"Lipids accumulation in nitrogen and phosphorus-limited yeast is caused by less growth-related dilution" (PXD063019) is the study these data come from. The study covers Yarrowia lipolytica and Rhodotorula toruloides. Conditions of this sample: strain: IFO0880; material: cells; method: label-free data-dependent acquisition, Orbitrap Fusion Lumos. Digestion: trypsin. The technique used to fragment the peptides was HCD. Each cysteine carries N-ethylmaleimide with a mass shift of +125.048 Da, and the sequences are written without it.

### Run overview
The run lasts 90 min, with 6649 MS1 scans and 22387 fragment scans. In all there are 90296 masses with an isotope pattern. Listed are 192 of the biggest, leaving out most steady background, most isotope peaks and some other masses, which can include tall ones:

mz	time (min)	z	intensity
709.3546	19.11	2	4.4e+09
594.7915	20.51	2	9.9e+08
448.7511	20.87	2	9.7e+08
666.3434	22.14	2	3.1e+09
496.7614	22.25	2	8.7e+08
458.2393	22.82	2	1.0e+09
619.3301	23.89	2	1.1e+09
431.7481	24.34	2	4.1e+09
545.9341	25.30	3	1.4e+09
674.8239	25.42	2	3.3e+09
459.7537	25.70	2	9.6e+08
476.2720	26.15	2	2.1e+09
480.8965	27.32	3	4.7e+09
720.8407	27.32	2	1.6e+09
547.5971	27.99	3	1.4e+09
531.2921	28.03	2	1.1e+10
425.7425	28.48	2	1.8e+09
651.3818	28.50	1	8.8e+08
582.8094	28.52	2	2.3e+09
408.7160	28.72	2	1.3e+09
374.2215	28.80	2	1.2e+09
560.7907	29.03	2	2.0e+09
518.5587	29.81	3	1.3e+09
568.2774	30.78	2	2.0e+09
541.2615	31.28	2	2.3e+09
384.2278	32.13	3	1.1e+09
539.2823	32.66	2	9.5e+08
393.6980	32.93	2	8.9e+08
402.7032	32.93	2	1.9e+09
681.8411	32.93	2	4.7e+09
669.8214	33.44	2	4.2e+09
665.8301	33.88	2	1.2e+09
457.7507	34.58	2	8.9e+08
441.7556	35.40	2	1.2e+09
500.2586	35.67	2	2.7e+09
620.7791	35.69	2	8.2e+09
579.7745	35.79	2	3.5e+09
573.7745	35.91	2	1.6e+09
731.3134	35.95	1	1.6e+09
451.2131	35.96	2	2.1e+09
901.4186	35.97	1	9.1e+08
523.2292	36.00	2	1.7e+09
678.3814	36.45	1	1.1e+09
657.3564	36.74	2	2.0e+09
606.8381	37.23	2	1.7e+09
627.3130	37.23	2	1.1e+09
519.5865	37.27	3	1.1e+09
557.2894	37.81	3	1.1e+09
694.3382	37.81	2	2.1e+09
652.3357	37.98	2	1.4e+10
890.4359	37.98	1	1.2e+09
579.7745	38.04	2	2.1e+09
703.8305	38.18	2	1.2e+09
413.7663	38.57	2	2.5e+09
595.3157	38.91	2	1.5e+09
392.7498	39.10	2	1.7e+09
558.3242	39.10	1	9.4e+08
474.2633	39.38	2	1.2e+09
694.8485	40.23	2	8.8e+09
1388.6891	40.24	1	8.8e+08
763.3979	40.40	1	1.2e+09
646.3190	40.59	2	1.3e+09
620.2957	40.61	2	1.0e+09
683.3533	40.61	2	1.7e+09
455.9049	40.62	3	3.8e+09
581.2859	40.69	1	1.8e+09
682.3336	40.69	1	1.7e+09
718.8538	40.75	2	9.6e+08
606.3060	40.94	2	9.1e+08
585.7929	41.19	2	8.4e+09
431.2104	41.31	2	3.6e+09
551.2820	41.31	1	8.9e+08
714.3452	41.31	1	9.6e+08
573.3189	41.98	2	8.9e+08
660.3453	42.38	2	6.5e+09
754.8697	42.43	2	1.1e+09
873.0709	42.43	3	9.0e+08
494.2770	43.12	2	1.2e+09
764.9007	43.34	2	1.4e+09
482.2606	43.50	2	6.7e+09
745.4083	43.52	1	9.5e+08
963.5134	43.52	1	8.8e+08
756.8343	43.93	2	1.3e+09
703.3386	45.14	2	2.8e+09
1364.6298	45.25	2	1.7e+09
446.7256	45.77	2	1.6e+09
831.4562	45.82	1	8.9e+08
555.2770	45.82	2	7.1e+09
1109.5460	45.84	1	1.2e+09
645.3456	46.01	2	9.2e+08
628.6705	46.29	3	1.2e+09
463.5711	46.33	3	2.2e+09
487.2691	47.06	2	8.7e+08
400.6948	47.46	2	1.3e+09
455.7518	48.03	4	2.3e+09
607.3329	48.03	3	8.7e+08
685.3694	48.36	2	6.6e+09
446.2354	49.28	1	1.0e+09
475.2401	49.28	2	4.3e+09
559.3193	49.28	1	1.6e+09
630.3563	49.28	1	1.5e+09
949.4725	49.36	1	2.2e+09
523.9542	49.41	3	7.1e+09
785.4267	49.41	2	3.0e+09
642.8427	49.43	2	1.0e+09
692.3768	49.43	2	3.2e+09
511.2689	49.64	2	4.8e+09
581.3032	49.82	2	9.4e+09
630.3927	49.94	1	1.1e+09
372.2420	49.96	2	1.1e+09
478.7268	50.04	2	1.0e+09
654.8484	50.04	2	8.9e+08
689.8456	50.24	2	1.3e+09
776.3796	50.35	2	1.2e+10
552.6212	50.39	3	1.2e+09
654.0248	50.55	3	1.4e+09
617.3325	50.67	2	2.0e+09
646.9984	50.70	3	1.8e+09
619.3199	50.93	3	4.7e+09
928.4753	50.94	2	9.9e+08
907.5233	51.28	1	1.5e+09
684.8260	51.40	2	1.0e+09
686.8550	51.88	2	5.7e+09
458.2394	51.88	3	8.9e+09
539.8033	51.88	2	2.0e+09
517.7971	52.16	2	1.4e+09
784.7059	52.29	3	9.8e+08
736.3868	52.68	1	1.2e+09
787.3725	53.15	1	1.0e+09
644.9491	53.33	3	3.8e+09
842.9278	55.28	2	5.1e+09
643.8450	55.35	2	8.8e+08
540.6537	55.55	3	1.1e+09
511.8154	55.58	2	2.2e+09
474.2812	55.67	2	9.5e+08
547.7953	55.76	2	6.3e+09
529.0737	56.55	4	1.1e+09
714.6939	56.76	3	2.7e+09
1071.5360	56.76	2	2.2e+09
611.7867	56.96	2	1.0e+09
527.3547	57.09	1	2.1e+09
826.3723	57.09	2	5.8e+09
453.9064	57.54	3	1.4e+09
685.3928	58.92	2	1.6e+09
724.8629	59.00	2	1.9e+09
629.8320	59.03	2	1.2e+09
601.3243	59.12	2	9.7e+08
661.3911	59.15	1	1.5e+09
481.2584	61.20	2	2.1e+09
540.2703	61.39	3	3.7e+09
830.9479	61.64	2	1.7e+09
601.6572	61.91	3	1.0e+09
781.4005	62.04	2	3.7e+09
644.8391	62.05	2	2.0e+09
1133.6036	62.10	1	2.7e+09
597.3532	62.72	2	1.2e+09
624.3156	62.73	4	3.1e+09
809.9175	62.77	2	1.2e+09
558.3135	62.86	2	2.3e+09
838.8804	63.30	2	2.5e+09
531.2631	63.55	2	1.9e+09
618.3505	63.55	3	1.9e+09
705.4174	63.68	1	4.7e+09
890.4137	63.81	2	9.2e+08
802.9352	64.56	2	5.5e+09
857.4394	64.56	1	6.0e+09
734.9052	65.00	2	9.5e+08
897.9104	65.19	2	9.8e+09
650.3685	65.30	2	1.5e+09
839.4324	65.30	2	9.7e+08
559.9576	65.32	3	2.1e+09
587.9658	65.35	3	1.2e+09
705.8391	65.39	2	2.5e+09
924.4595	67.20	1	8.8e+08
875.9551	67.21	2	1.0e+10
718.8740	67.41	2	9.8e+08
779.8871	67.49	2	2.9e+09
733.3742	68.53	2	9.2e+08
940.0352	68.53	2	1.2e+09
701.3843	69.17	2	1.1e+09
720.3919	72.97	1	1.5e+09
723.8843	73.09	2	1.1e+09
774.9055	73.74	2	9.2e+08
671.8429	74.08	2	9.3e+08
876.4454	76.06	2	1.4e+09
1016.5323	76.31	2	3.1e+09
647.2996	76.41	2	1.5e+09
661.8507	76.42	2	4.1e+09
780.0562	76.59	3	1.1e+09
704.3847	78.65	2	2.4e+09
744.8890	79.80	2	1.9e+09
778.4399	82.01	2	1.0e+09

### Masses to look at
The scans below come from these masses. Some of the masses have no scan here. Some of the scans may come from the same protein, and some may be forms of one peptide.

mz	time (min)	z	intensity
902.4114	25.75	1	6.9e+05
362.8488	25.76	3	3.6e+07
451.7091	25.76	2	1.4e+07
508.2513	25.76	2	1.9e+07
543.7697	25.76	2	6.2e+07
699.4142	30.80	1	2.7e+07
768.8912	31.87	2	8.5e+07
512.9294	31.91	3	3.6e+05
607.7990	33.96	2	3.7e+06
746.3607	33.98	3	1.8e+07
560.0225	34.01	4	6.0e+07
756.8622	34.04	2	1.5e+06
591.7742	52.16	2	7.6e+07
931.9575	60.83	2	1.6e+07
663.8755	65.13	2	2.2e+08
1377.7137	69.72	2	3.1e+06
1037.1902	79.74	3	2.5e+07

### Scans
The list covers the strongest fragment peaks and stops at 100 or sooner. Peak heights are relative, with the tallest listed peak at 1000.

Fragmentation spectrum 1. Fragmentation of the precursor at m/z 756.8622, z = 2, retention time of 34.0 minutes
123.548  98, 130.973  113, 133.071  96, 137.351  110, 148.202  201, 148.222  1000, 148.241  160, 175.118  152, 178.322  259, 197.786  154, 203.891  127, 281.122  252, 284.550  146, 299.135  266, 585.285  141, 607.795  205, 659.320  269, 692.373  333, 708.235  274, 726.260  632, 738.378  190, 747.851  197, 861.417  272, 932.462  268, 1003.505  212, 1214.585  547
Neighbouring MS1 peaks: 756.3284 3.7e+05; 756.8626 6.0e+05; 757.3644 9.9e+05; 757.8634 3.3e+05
Matched peaks:
175.118  y1+
659.320  y5+
861.417  y7+
932.462  y8+
1003.505  y9+
1214.585  y11+
607.795  y11++
299.135  b3+
281.122  b3-H2O+
747.851  p-H2O++
Top hit: PSNPNAATTPSYHR (strong)

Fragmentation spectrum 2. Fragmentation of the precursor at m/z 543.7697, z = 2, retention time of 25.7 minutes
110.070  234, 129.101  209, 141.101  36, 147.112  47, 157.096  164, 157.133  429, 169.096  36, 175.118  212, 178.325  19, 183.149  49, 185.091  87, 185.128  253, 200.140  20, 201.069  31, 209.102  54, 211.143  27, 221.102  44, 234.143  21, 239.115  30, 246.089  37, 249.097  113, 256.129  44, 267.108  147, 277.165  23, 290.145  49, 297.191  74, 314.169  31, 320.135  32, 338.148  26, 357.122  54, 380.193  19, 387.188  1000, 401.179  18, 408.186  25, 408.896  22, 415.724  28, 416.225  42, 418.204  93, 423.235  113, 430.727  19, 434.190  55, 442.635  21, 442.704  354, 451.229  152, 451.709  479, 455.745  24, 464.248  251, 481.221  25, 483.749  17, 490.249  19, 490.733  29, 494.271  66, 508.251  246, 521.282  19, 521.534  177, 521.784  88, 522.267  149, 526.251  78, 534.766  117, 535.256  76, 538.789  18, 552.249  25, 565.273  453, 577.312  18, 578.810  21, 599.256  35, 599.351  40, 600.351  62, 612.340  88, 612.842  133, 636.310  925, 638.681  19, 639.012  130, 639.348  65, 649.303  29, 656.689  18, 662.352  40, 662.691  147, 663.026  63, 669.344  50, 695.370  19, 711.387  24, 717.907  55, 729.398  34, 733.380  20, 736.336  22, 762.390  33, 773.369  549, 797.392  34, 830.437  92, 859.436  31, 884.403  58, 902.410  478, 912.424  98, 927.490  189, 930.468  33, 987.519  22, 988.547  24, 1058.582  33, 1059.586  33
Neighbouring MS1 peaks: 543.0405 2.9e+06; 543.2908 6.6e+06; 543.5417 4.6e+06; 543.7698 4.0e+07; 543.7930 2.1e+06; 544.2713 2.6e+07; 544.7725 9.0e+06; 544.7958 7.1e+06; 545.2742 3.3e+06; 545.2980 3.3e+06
Matched peaks:
175.118  y1+
290.145  y2+
418.204  y3+
565.273  y4+
636.310  y5+
773.369  y6+
387.188  y6++
902.410  y7+
451.709  y7++
508.251  y8++
185.128  b2+
314.169  b3+
451.229  b4+
522.267  b5+
797.392  b7+
912.424  b8+
401.179  y3-NH3+
884.403  y7-H2O+
442.704  y7-H2O++
157.133  a2+
423.235  a4+
494.271  a5+
534.766  p-H2O++
535.256  p-NH3++
209.102  int HA
239.115  int EH-CO
249.097  int EH-H2O
267.108  int EH
320.135  int EHA-H2O
338.148  int EHA
380.193  int LEH
110.070  imm H
Top hit: ALEHAFQDR (very strong)

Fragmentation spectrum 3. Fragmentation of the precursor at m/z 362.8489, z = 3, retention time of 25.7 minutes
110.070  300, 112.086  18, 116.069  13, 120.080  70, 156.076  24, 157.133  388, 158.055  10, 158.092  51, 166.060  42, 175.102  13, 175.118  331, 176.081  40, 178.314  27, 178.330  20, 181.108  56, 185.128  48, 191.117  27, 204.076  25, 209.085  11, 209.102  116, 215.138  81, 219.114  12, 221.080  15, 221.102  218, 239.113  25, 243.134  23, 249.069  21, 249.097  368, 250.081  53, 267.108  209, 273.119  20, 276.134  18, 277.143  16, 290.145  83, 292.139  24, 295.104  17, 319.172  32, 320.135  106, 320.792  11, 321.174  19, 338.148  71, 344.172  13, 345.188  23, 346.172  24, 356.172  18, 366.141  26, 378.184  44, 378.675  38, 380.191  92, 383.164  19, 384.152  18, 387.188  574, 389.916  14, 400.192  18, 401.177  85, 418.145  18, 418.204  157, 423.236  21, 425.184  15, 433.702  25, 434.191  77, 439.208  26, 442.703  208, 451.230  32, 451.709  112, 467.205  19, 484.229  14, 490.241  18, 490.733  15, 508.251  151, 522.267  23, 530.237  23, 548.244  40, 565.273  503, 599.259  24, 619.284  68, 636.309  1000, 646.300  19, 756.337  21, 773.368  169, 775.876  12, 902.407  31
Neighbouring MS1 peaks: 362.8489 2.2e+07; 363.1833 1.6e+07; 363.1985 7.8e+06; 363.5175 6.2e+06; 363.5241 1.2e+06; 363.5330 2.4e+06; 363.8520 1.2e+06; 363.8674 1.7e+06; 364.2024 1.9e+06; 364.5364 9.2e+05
The same neutral mass as scan 2, at another charge and at about the same time. Shared peaks include that scan's y3+, y4+, y5+, y6+, y6++, y7+, y7++ and y8++.
Matched peaks:
175.118  y1+
290.145  y2+
418.204  y3+
565.273  y4+
636.309  y5+
773.368  y6+
387.188  y6++
902.407  y7+
451.709  y7++
508.251  y8++
185.128  b2+
451.230  b4+
522.267  b5+
158.092  y1-NH3+
273.119  y2-NH3+
400.192  y3-H2O+
401.177  y3-NH3+
548.244  y4-NH3+
619.284  y5-NH3+
756.337  y6-NH3+
378.184  y6-H2O++
378.675  y6-NH3++
442.703  y7-H2O++
157.133  a2+
423.236  a4+
181.108  int HA-CO
191.117  int AF-CO
209.102  int HA
215.138  int LE-CO
219.114  int AF
239.113  int EH-CO
243.134  int LE
249.097  int EH-H2O
267.108  int EH
276.134  int FQ
320.135  int EHA-H2O
338.148  int EHA
356.172  int HAF
380.191  int LEH
484.229  int HAFQ
110.070  imm H
112.086  imm R-NH3
120.080  imm F
Top hit: ALEHAFQDR (very strong)

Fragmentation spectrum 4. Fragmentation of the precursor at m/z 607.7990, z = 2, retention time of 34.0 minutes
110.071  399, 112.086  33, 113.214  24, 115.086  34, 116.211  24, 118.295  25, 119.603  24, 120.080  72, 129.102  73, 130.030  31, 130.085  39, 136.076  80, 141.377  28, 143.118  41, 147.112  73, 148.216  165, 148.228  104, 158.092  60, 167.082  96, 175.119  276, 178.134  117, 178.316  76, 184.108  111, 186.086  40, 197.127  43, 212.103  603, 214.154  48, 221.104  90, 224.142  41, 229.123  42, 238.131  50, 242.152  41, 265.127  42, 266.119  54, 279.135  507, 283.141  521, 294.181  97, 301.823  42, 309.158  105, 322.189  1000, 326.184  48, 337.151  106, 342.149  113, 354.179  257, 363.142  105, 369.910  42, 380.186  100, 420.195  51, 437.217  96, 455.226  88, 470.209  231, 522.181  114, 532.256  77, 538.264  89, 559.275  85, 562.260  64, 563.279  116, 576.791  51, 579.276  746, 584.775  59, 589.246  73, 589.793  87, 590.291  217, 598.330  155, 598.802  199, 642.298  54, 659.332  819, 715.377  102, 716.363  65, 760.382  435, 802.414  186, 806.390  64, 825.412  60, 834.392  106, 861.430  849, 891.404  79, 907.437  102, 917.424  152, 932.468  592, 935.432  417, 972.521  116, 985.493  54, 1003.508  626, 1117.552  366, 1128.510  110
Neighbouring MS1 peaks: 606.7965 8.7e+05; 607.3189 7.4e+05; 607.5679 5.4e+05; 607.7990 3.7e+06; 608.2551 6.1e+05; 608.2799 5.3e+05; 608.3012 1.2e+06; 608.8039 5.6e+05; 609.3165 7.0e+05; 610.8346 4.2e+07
Compared with scan 1, this peptide measures about 298.13 Da lighter. The peaks in common include that scan's y1+, y5+, y7+, y8+ and y9+.
Matched peaks:
175.119  y1+
659.332  y5+
760.382  y6+
861.430  y7+
932.468  y8+
1003.508  y9+
1117.552  y10+
559.275  y10++
212.103  b2+
283.141  b3+
354.179  b4+
455.226  b5+
158.092  y1-NH3+
642.298  y5-NH3+
985.493  y9-H2O+
265.127  b3-H2O+
266.119  b3-NH3+
337.151  b4-NH3+
437.217  b5-H2O+
538.264  b6-H2O+
184.108  a2+
326.184  a4+
598.802  p-H2O++
110.071  imm H
136.076  imm Y
Top hit: PNAATTPSYHR (very strong)

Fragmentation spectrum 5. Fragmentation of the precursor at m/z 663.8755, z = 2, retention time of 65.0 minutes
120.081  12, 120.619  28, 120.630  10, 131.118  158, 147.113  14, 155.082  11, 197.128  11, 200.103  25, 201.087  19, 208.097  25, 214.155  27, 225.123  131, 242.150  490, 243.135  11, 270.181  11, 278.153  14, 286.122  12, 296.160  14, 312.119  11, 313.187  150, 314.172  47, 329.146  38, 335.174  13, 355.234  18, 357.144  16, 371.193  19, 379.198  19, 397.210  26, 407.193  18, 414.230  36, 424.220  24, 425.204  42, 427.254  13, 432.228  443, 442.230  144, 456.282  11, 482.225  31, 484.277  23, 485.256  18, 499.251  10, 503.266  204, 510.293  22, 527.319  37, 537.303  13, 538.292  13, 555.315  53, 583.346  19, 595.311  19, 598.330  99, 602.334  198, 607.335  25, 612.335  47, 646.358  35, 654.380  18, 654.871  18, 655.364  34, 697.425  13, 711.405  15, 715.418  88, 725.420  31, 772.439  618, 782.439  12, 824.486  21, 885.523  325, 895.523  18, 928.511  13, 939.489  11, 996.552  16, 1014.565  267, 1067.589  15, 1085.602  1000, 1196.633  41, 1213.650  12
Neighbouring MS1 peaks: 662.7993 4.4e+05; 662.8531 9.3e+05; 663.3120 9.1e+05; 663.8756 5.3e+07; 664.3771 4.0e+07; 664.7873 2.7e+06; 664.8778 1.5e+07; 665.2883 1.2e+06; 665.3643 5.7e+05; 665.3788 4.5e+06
Matched peaks:
147.113  y1+
278.153  y2+
335.174  y3+
432.228  y4+
503.266  y5+
602.334  y6+
715.418  y7+
772.439  y8+
885.523  y9+
1014.565  y10+
1085.602  y11+
1213.650  y12+
607.335  y12++
242.150  b2+
313.187  b3+
442.230  b4+
555.315  b5+
612.335  b6+
725.420  b7+
824.486  b8+
895.523  b9+
996.552  y10-H2O+
1067.589  y11-H2O+
1196.633  y12-NH3+
598.330  y12-H2O++
225.123  b2-NH3+
296.160  b3-NH3+
424.220  b4-H2O+
425.204  b4-NH3+
537.303  b5-H2O+
538.292  b5-NH3+
595.311  b6-NH3+
214.155  a2+
527.319  a5+
697.425  a7+
654.871  p-H2O++
655.364  p-NH3++
155.082  int PG
200.103  int QA
201.087  int AE
243.135  int EL
270.181  int GIV
286.122  int PGM
314.172  int AEL
329.146  int QAE
371.193  int AELG
Top hit: LQAELGIVAPGMK (very strong)

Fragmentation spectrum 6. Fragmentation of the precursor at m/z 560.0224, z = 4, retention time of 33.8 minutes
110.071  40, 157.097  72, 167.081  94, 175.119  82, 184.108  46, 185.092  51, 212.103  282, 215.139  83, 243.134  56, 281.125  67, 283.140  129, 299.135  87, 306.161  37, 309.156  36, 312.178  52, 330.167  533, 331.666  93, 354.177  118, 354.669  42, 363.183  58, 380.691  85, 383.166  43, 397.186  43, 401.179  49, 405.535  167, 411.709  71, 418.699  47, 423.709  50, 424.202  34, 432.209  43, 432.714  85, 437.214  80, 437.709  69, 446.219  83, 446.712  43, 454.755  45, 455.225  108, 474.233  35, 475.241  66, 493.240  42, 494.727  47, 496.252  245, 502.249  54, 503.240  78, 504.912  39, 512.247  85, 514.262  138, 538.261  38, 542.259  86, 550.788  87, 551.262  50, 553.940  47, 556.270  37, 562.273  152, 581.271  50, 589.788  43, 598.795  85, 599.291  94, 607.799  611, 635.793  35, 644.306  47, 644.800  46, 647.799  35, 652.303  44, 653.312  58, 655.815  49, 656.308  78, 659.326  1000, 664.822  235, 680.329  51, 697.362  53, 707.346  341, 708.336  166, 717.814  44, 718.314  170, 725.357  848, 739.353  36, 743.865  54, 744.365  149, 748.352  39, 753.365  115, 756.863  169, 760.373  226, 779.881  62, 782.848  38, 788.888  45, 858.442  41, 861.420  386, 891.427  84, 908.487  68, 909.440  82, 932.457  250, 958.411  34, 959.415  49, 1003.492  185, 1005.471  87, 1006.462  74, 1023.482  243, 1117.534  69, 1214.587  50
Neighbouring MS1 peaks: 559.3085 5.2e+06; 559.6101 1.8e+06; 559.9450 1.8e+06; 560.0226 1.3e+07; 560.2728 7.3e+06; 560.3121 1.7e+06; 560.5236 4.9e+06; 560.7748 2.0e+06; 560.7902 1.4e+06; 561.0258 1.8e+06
Against scan 1, this peptide measures about 724.35 Da heavier. The two peak together, so the shorter may have broken off the longer in the ion source. Shared peaks include that scan's y1+, y5+, y7+, y8+, y9+, y11+ and y11++. Moved by the same mass: that scan's b3+ to 1023.482 (b9+ here).
Matched peaks:
175.119  y1+
312.178  y2+
475.241  y3+
562.273  y4+
659.326  y5+
330.167  y5++
760.373  y6+
380.691  y6++
861.420  y7+
932.457  y8+
1003.492  y9+
502.249  y9++
1117.534  y10+
1214.587  y11+
607.799  y11++
405.535  y11+++
664.822  y12++
708.336  y13++
756.863  y14++
504.912  y14+++
401.179  b3+
514.262  b4+
306.161  b5++
725.357  b6+
363.183  b6++
411.709  b7++
909.440  b8+
455.225  b8++
1023.482  b9+
512.247  b9++
653.312  b12++
739.353  b14++
598.795  y11-H2O++
599.291  y11-NH3++
655.815  y12-H2O++
656.308  y12-NH3++
748.352  y14-NH3++
383.166  b3-H2O+
496.252  b4-H2O+
707.346  b6-H2O+
354.177  b6-H2O++
354.669  b6-NH3++
891.427  b8-H2O+
446.219  b8-H2O++
446.712  b8-NH3++
1005.471  b9-H2O+
1006.462  b9-NH3+
503.240  b9-H2O++
644.306  b12-H2O++
644.800  b12-NH3++
697.362  a6+
157.097  int PS-CO
167.081  int PS-H2O
184.108  int PN-CO
185.092  int PS
212.103  int PN
281.125  int NPS-H2O
283.140  int PNA
299.135  int NPS
309.156  int PNP
556.270  int PNAATT
581.271  int PSNPNA
110.071  imm H
Top hit: EDRLPNPSNPNAATTPSYHR (very strong)

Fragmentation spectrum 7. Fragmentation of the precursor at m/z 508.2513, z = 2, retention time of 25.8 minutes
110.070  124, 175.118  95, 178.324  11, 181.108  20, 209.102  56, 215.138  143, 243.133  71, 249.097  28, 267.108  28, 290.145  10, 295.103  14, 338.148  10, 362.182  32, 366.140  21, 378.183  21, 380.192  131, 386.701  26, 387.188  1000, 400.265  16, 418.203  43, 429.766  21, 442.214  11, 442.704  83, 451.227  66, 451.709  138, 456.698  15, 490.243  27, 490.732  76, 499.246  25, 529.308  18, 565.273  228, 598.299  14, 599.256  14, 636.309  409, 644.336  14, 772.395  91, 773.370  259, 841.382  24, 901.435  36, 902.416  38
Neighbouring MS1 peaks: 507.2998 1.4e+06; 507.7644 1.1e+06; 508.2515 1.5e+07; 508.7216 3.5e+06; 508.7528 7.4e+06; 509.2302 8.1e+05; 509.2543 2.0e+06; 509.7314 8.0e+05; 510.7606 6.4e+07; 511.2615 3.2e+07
Compared with scan 2, the neutral mass is about 71.04 Da lighter. The two peak together, so the shorter may have broken off the longer in the ion source. The peaks in common include that scan's y2+, y3+, y4+, y5+, y6+, y6++, y7+ and y7++. Moved by the same mass: scan 2's b3+ to 243.133 (b2+ here), b4+ to 380.192 (b3+ here), b5+ to 451.227 (b4+ here), b8+ to 841.382 (b7+ here).
Matched peaks:
175.118  y1+
290.145  y2+
418.203  y3+
565.273  y4+
636.309  y5+
773.370  y6+
387.188  y6++
902.416  y7+
451.709  y7++
243.133  b2+
380.192  b3+
451.227  b4+
598.299  b5+
841.382  b7+
378.183  y6-H2O++
442.704  y7-H2O++
362.182  b3-H2O+
215.138  a2+
499.246  p-H2O++
181.108  int HA-CO
209.102  int HA
249.097  int EH-H2O
267.108  int EH
338.148  int EHA
110.070  imm H
Top hit: LEHAFQDR (very strong)

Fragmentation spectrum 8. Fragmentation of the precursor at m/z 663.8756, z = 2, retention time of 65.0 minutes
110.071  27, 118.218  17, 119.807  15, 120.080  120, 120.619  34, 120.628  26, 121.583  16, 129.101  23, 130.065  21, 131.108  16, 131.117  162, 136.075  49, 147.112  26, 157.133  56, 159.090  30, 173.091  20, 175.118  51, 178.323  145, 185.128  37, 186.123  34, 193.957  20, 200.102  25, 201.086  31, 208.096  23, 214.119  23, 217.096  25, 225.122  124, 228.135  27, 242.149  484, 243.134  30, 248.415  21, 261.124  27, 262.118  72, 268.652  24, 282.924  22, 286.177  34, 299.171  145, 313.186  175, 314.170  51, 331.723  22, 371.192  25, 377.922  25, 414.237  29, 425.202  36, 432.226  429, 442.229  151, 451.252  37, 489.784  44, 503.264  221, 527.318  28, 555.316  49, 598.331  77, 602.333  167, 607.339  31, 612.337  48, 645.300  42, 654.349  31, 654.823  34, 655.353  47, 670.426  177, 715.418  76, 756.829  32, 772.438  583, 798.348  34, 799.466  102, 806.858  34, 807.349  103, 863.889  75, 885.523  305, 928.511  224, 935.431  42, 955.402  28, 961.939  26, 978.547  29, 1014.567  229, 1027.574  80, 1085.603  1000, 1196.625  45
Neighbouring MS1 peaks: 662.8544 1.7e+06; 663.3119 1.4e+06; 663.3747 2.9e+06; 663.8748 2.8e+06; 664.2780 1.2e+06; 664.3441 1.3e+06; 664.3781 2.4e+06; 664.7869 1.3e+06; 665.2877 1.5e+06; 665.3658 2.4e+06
Same precursor as scan 5 and at about the same time. The peaks in common include that scan's y5+, y6+, y7+, y8+, y9+, y10+, y11+ and y12++.
Matched peaks:
147.112  y1+
432.226  y4+
503.264  y5+
602.333  y6+
715.418  y7+
772.438  y8+
885.523  y9+
1014.567  y10+
1085.603  y11+
607.339  y12++
242.149  b2+
313.186  b3+
442.229  b4+
555.316  b5+
612.337  b6+
129.101  y1-H2O+
261.124  y2-NH3+
1196.625  y12-NH3+
598.331  y12-H2O++
225.122  b2-NH3+
425.202  b4-NH3+
414.237  a4+
527.318  a5+
173.091  int AE-CO
200.102  int QA
201.086  int AE
243.134  int EL
314.170  int AEL
371.192  int AELG
Top hit: LQAELGIVAPGMK (very strong)

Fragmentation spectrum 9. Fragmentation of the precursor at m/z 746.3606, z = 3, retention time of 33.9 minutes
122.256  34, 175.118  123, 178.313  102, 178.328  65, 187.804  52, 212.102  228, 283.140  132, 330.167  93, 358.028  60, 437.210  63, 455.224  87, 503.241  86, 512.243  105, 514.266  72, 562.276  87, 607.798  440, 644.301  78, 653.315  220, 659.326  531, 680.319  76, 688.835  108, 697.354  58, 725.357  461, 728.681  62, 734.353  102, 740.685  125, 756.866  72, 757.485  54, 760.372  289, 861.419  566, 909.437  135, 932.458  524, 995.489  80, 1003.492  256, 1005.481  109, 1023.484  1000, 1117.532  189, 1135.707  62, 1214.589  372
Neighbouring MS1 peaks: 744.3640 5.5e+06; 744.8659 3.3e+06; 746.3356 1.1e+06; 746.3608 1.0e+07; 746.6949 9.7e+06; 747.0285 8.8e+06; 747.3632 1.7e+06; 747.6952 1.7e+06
Same neutral mass as scan 6, at another charge and at about the same time. The peaks in common include scan 6's y6+, y7+, y8+, y9+, y10+, y11+, y11++ and y14++.
Matched peaks:
175.118  y1+
562.276  y4+
659.326  y5+
330.167  y5++
760.372  y6+
861.419  y7+
932.458  y8+
1003.492  y9+
1117.532  y10+
1214.589  y11+
607.798  y11++
756.866  y14++
514.266  b4+
725.357  b6+
909.437  b8+
455.224  b8++
1023.484  b9+
512.243  b9++
653.315  b12++
688.835  b13++
1005.481  b9-H2O+
503.241  b9-H2O++
644.301  b12-H2O++
680.319  b13-NH3++
995.489  a9+
740.685  p-NH3+++
212.102  int PN
283.140  int PNA
Top hit: EDRLPNPSNPNAATTPSYHR (very strong)

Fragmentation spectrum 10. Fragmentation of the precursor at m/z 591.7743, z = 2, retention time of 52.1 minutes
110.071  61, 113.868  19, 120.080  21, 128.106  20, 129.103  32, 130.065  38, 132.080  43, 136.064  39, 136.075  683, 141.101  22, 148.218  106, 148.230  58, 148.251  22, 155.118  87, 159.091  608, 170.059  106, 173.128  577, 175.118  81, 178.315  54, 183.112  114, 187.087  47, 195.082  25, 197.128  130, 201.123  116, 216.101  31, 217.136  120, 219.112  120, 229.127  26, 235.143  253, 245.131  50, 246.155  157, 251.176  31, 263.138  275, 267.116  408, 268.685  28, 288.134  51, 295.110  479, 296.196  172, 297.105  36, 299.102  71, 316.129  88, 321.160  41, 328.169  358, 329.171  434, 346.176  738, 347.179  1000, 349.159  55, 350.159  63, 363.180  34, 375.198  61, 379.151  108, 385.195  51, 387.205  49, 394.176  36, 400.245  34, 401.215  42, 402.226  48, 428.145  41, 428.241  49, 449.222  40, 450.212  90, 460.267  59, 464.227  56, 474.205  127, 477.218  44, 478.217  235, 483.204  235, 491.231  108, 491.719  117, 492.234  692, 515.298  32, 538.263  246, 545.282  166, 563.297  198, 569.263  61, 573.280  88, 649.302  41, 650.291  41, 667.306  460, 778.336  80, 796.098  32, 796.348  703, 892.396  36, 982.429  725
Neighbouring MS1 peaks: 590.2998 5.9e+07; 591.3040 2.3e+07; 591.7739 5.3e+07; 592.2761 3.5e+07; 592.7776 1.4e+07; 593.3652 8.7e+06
Matched peaks:
175.118  y1+
246.155  y2+
375.198  y3+
538.263  y4+
667.306  y5+
796.348  y6+
982.429  y7+
491.719  y7++
201.123  b2+
387.205  b3+
229.127  y2-NH3+
649.302  y5-H2O+
650.291  y5-NH3+
778.336  y6-H2O+
483.204  y7-NH3++
183.112  b2-H2O+
173.128  a2+
136.075  imm Y
159.091  imm W
Top hit: SLWEEYEAR (very strong)

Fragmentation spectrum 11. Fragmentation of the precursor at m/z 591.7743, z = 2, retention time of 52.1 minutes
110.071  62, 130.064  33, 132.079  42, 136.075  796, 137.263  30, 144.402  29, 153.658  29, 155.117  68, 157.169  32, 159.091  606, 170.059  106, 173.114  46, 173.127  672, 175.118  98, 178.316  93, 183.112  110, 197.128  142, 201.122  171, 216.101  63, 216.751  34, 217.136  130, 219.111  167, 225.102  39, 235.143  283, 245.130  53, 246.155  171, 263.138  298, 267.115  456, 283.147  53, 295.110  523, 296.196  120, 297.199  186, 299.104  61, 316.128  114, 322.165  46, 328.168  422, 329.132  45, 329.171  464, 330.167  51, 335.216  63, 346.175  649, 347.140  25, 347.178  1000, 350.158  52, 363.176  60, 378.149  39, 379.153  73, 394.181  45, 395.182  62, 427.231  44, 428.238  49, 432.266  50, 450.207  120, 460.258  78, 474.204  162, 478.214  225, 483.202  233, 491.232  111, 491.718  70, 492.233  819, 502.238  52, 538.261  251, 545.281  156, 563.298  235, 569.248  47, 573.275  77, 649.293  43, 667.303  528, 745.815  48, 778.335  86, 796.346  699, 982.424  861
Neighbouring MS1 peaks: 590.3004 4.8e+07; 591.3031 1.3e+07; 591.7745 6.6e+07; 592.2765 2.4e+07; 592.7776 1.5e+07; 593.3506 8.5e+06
The same precursor as scan 10 and at about the same time. Recurring here: scan 10's b2+, y1+, y2+, y4+, y5+, y6+, y7+ and y7++.
Matched peaks:
175.118  y1+
246.155  y2+
538.261  y4+
667.303  y5+
796.346  y6+
982.424  y7+
491.718  y7++
201.122  b2+
649.293  y5-H2O+
778.335  y6-H2O+
483.202  y7-NH3++
183.112  b2-H2O+
173.127  a2+
136.075  imm Y
159.091  imm W
Top hit: SLWEEYEAR (very strong)

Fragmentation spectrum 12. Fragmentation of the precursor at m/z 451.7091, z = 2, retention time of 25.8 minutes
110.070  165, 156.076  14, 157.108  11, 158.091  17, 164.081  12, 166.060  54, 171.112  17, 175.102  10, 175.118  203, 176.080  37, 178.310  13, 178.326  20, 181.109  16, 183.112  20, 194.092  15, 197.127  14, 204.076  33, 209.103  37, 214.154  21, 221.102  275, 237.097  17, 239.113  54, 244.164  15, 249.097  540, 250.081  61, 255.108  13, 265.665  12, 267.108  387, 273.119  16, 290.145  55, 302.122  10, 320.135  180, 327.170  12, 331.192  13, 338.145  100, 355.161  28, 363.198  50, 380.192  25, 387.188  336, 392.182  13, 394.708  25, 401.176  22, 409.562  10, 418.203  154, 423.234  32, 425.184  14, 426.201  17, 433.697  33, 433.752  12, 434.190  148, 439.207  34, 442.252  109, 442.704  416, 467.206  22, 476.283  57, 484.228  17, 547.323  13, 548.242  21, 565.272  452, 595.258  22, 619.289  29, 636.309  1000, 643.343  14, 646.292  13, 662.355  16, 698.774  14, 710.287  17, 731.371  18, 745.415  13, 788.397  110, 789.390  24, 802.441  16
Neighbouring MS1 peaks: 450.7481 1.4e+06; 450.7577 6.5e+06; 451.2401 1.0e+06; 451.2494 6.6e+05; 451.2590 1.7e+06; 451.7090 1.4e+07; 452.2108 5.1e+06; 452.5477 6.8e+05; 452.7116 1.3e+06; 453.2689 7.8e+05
Compared with scan 7, this peptide measures about 113.08 Da lighter. The two peak together, so the shorter may have broken off the longer in the ion source. Shared peaks include that scan's y1+, y2+, y3+, y4+, y5+ and y6++. Shifted by that mass: that scan's b3+ to 267.108 (b2+ here), b4+ to 338.145 (b3+ here).
Matched peaks:
175.118  y1+
290.145  y2+
418.203  y3+
565.272  y4+
636.309  y5+
387.188  y6++
267.108  b2+
338.145  b3+
157.108  y1-H2O+
158.091  y1-NH3+
273.119  y2-NH3+
401.176  y3-NH3+
548.242  y4-NH3+
249.097  b2-H2O+
320.135  b3-H2O+
467.206  b4-H2O+
595.258  b5-H2O+
710.287  b6-H2O+
239.113  a2+
442.704  p-H2O++
181.109  int HA-CO
209.103  int HA
484.228  int HAFQ
110.070  imm H
Top hit: EHAFQDR (very strong)

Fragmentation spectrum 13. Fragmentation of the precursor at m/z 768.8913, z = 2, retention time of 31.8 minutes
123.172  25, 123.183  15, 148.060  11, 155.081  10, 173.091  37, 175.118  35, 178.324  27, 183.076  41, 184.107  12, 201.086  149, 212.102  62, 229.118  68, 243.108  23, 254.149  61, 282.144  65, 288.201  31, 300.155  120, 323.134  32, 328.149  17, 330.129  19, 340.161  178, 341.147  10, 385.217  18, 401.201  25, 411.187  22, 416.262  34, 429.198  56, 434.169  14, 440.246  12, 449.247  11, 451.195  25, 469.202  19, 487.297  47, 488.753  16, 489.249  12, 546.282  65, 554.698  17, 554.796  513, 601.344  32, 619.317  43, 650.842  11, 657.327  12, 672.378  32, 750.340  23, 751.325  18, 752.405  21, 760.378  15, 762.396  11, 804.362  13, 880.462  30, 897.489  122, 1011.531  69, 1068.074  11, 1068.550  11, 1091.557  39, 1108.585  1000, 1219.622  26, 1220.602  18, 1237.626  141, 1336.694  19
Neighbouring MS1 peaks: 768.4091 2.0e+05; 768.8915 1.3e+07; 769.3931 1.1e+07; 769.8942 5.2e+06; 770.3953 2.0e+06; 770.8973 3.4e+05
Matched peaks:
175.118  y1+
288.201  y2+
416.262  y3+
487.297  y4+
601.344  y5+
672.378  y6+
385.217  y7++
897.489  y8+
449.247  y8++
1011.531  y9+
1108.585  y10+
554.796  y10++
1237.626  y11+
619.317  y11++
1336.694  y12+
201.086  b2+
300.155  b3+
429.198  b4+
752.405  y7-NH3+
880.462  y8-NH3+
1091.557  y10-NH3+
546.282  y10-NH3++
1219.622  y11-H2O+
1220.602  y11-NH3+
183.076  b2-H2O+
282.144  b3-H2O+
411.187  b4-H2O+
750.340  b7-H2O+
751.325  b7-NH3+
173.091  a2+
401.201  a4+
760.378  p-NH3++
184.107  int PN-CO
212.102  int PN
229.118  int VE
243.108  int NQ
323.134  int EPN-H2O
340.161  int PNQ
341.147  int EPN
469.202  int EPNQ
Top hit: EAVEPNQPANAQLR (very strong)

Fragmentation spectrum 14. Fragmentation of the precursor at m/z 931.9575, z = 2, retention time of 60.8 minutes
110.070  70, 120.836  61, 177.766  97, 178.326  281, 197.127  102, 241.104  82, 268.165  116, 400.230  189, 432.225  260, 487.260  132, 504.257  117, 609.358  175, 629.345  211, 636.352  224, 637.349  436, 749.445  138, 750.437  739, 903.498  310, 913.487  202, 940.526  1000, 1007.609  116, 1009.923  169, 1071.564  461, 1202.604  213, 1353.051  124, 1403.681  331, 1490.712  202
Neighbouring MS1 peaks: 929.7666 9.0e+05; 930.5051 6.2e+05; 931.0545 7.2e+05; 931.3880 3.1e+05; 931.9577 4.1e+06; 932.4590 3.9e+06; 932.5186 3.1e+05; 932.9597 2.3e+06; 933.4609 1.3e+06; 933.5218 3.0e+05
Matched peaks:
400.230  y3+
487.260  y4+
940.526  y9+
1071.564  y10+
1202.604  y11+
1403.681  y13+
1490.712  y14+
Top hit: SATLSSNMMPTIAASPQR (strong)

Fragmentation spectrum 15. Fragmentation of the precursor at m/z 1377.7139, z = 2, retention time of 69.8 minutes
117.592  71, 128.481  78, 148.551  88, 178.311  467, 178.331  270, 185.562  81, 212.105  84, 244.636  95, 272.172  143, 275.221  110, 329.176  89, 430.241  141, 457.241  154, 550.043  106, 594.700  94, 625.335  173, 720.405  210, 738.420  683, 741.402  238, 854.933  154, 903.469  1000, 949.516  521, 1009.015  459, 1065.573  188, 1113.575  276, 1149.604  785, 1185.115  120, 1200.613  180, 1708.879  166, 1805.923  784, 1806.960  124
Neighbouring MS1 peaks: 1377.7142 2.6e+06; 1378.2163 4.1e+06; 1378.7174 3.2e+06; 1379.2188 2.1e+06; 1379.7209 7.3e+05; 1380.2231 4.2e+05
Matched peaks:
272.172  y2+
430.241  y4+
741.402  y7+
1113.575  y11+
1200.613  y12+
1708.879  y17+
854.933  y17++
1805.923  y18+
903.469  y18++
1009.015  y20++
1065.573  y21++
1149.604  y23++
1185.115  y24++
457.241  b5+
625.335  b7+
738.420  b8+
949.516  b10+
720.405  b8-H2O+
212.105  int PN
Top hit: VASQAPALPNPPPQSVSPFGAPVDSAPR (strong)

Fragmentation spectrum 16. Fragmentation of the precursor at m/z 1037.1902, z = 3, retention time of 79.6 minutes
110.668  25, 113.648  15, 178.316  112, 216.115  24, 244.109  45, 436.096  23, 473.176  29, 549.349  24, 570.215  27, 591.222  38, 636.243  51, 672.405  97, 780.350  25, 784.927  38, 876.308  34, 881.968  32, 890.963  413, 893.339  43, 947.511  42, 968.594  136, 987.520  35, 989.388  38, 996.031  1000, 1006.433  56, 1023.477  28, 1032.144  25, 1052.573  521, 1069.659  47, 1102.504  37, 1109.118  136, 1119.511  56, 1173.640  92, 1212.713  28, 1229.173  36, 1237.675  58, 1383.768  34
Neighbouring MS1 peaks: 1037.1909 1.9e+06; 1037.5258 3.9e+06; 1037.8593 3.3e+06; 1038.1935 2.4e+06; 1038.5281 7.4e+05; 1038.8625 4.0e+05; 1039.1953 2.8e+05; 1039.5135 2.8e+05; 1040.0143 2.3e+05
Matched peaks:
672.405  y6+
968.594  y9+
1383.768  y14+
784.927  y16++
890.963  y18++
947.511  y19++
996.031  y20++
1052.573  y21++
1109.118  y22++
1173.640  y23++
1237.675  y24++
244.109  b2+
473.176  b4+
636.243  b5+
893.339  b7+
1006.433  b8+
1119.511  b9+
881.968  y18-H2O++
987.520  y20-NH3++
1229.173  y24-NH3++
876.308  b7-NH3+
989.388  b8-NH3+
1102.504  b9-NH3+
216.115  a2+
570.215  int PDANGD
Top hit: GWNDYQEILPLPDANGDAATPAKPTISVR (strong)

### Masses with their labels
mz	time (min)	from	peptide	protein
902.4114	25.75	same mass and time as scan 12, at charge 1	EHAFQDR	Actin-related protein Arp4p (A0A0K3CSL1)
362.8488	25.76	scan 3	ALEHAFQDR	Actin-related protein Arp4p (A0A0K3CSL1)
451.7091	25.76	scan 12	EHAFQDR	Actin-related protein Arp4p (A0A0K3CSL1)
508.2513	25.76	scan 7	LEHAFQDR	Actin-related protein Arp4p (A0A0K3CSL1)
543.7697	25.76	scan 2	ALEHAFQDR	Actin-related protein Arp4p (A0A0K3CSL1)
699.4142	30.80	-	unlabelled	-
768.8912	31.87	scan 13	EAVEPNQPANAQLR	Actin-related protein Arp4p (A0A0K3CSL1)
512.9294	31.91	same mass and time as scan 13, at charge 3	EAVEPNQPANAQLR	Actin-related protein Arp4p (A0A0K3CSL1)
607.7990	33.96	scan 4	PNAATTPSYHR	Actin-related protein Arp4p (A0A0K3CSL1)
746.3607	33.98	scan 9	EDRLPNPSNPNAATTPSYHR	Actin-related protein Arp4p (A0A0K3CSL1)
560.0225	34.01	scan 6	EDRLPNPSNPNAATTPSYHR	Actin-related protein Arp4p (A0A0K3CSL1)
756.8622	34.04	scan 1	PSNPNAATTPSYHR	Actin-related protein Arp4p (A0A0K3CSL1)
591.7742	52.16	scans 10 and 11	SLWEEYEAR	5'-deoxynucleotidase (A0A0K3CJM1)
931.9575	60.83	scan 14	SATLSSNMMPTIAASPQR	5'-deoxynucleotidase (A0A0K3CJM1)
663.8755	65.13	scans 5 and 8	LQAELGIVAPGMK	Actin-related protein Arp4p (A0A0K3CSL1)
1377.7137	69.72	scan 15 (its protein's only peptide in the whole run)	VASQAPALPNPPPQSVSPFGAPVDSAPR	C2H2-type domain-containing protein (A0A2S9ZZS3) (rests on one peptide)
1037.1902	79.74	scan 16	GWNDYQEILPLPDANGDAATPAKPTISVR	a variant or close relative of 5'-deoxynucleotidase (A0A0K3CJM1)

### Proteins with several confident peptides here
- Scans 1, 2, 3, 4, 5, 6, 7, 8, 9, 12 and 13: 8 peptides of Actin-related protein Arp4p (FGENESH: predicted gene_12.197, A0A0K3CSL1). These scans cover residues 89-97, 215-248 and 377-389 of its 948 residues.
- Scans 10, 11, 14 and 16: 3 peptides of 5'-deoxynucleotidase (FGENESH: predicted gene_9.340, A0A0K3CJM1) or of its close relatives.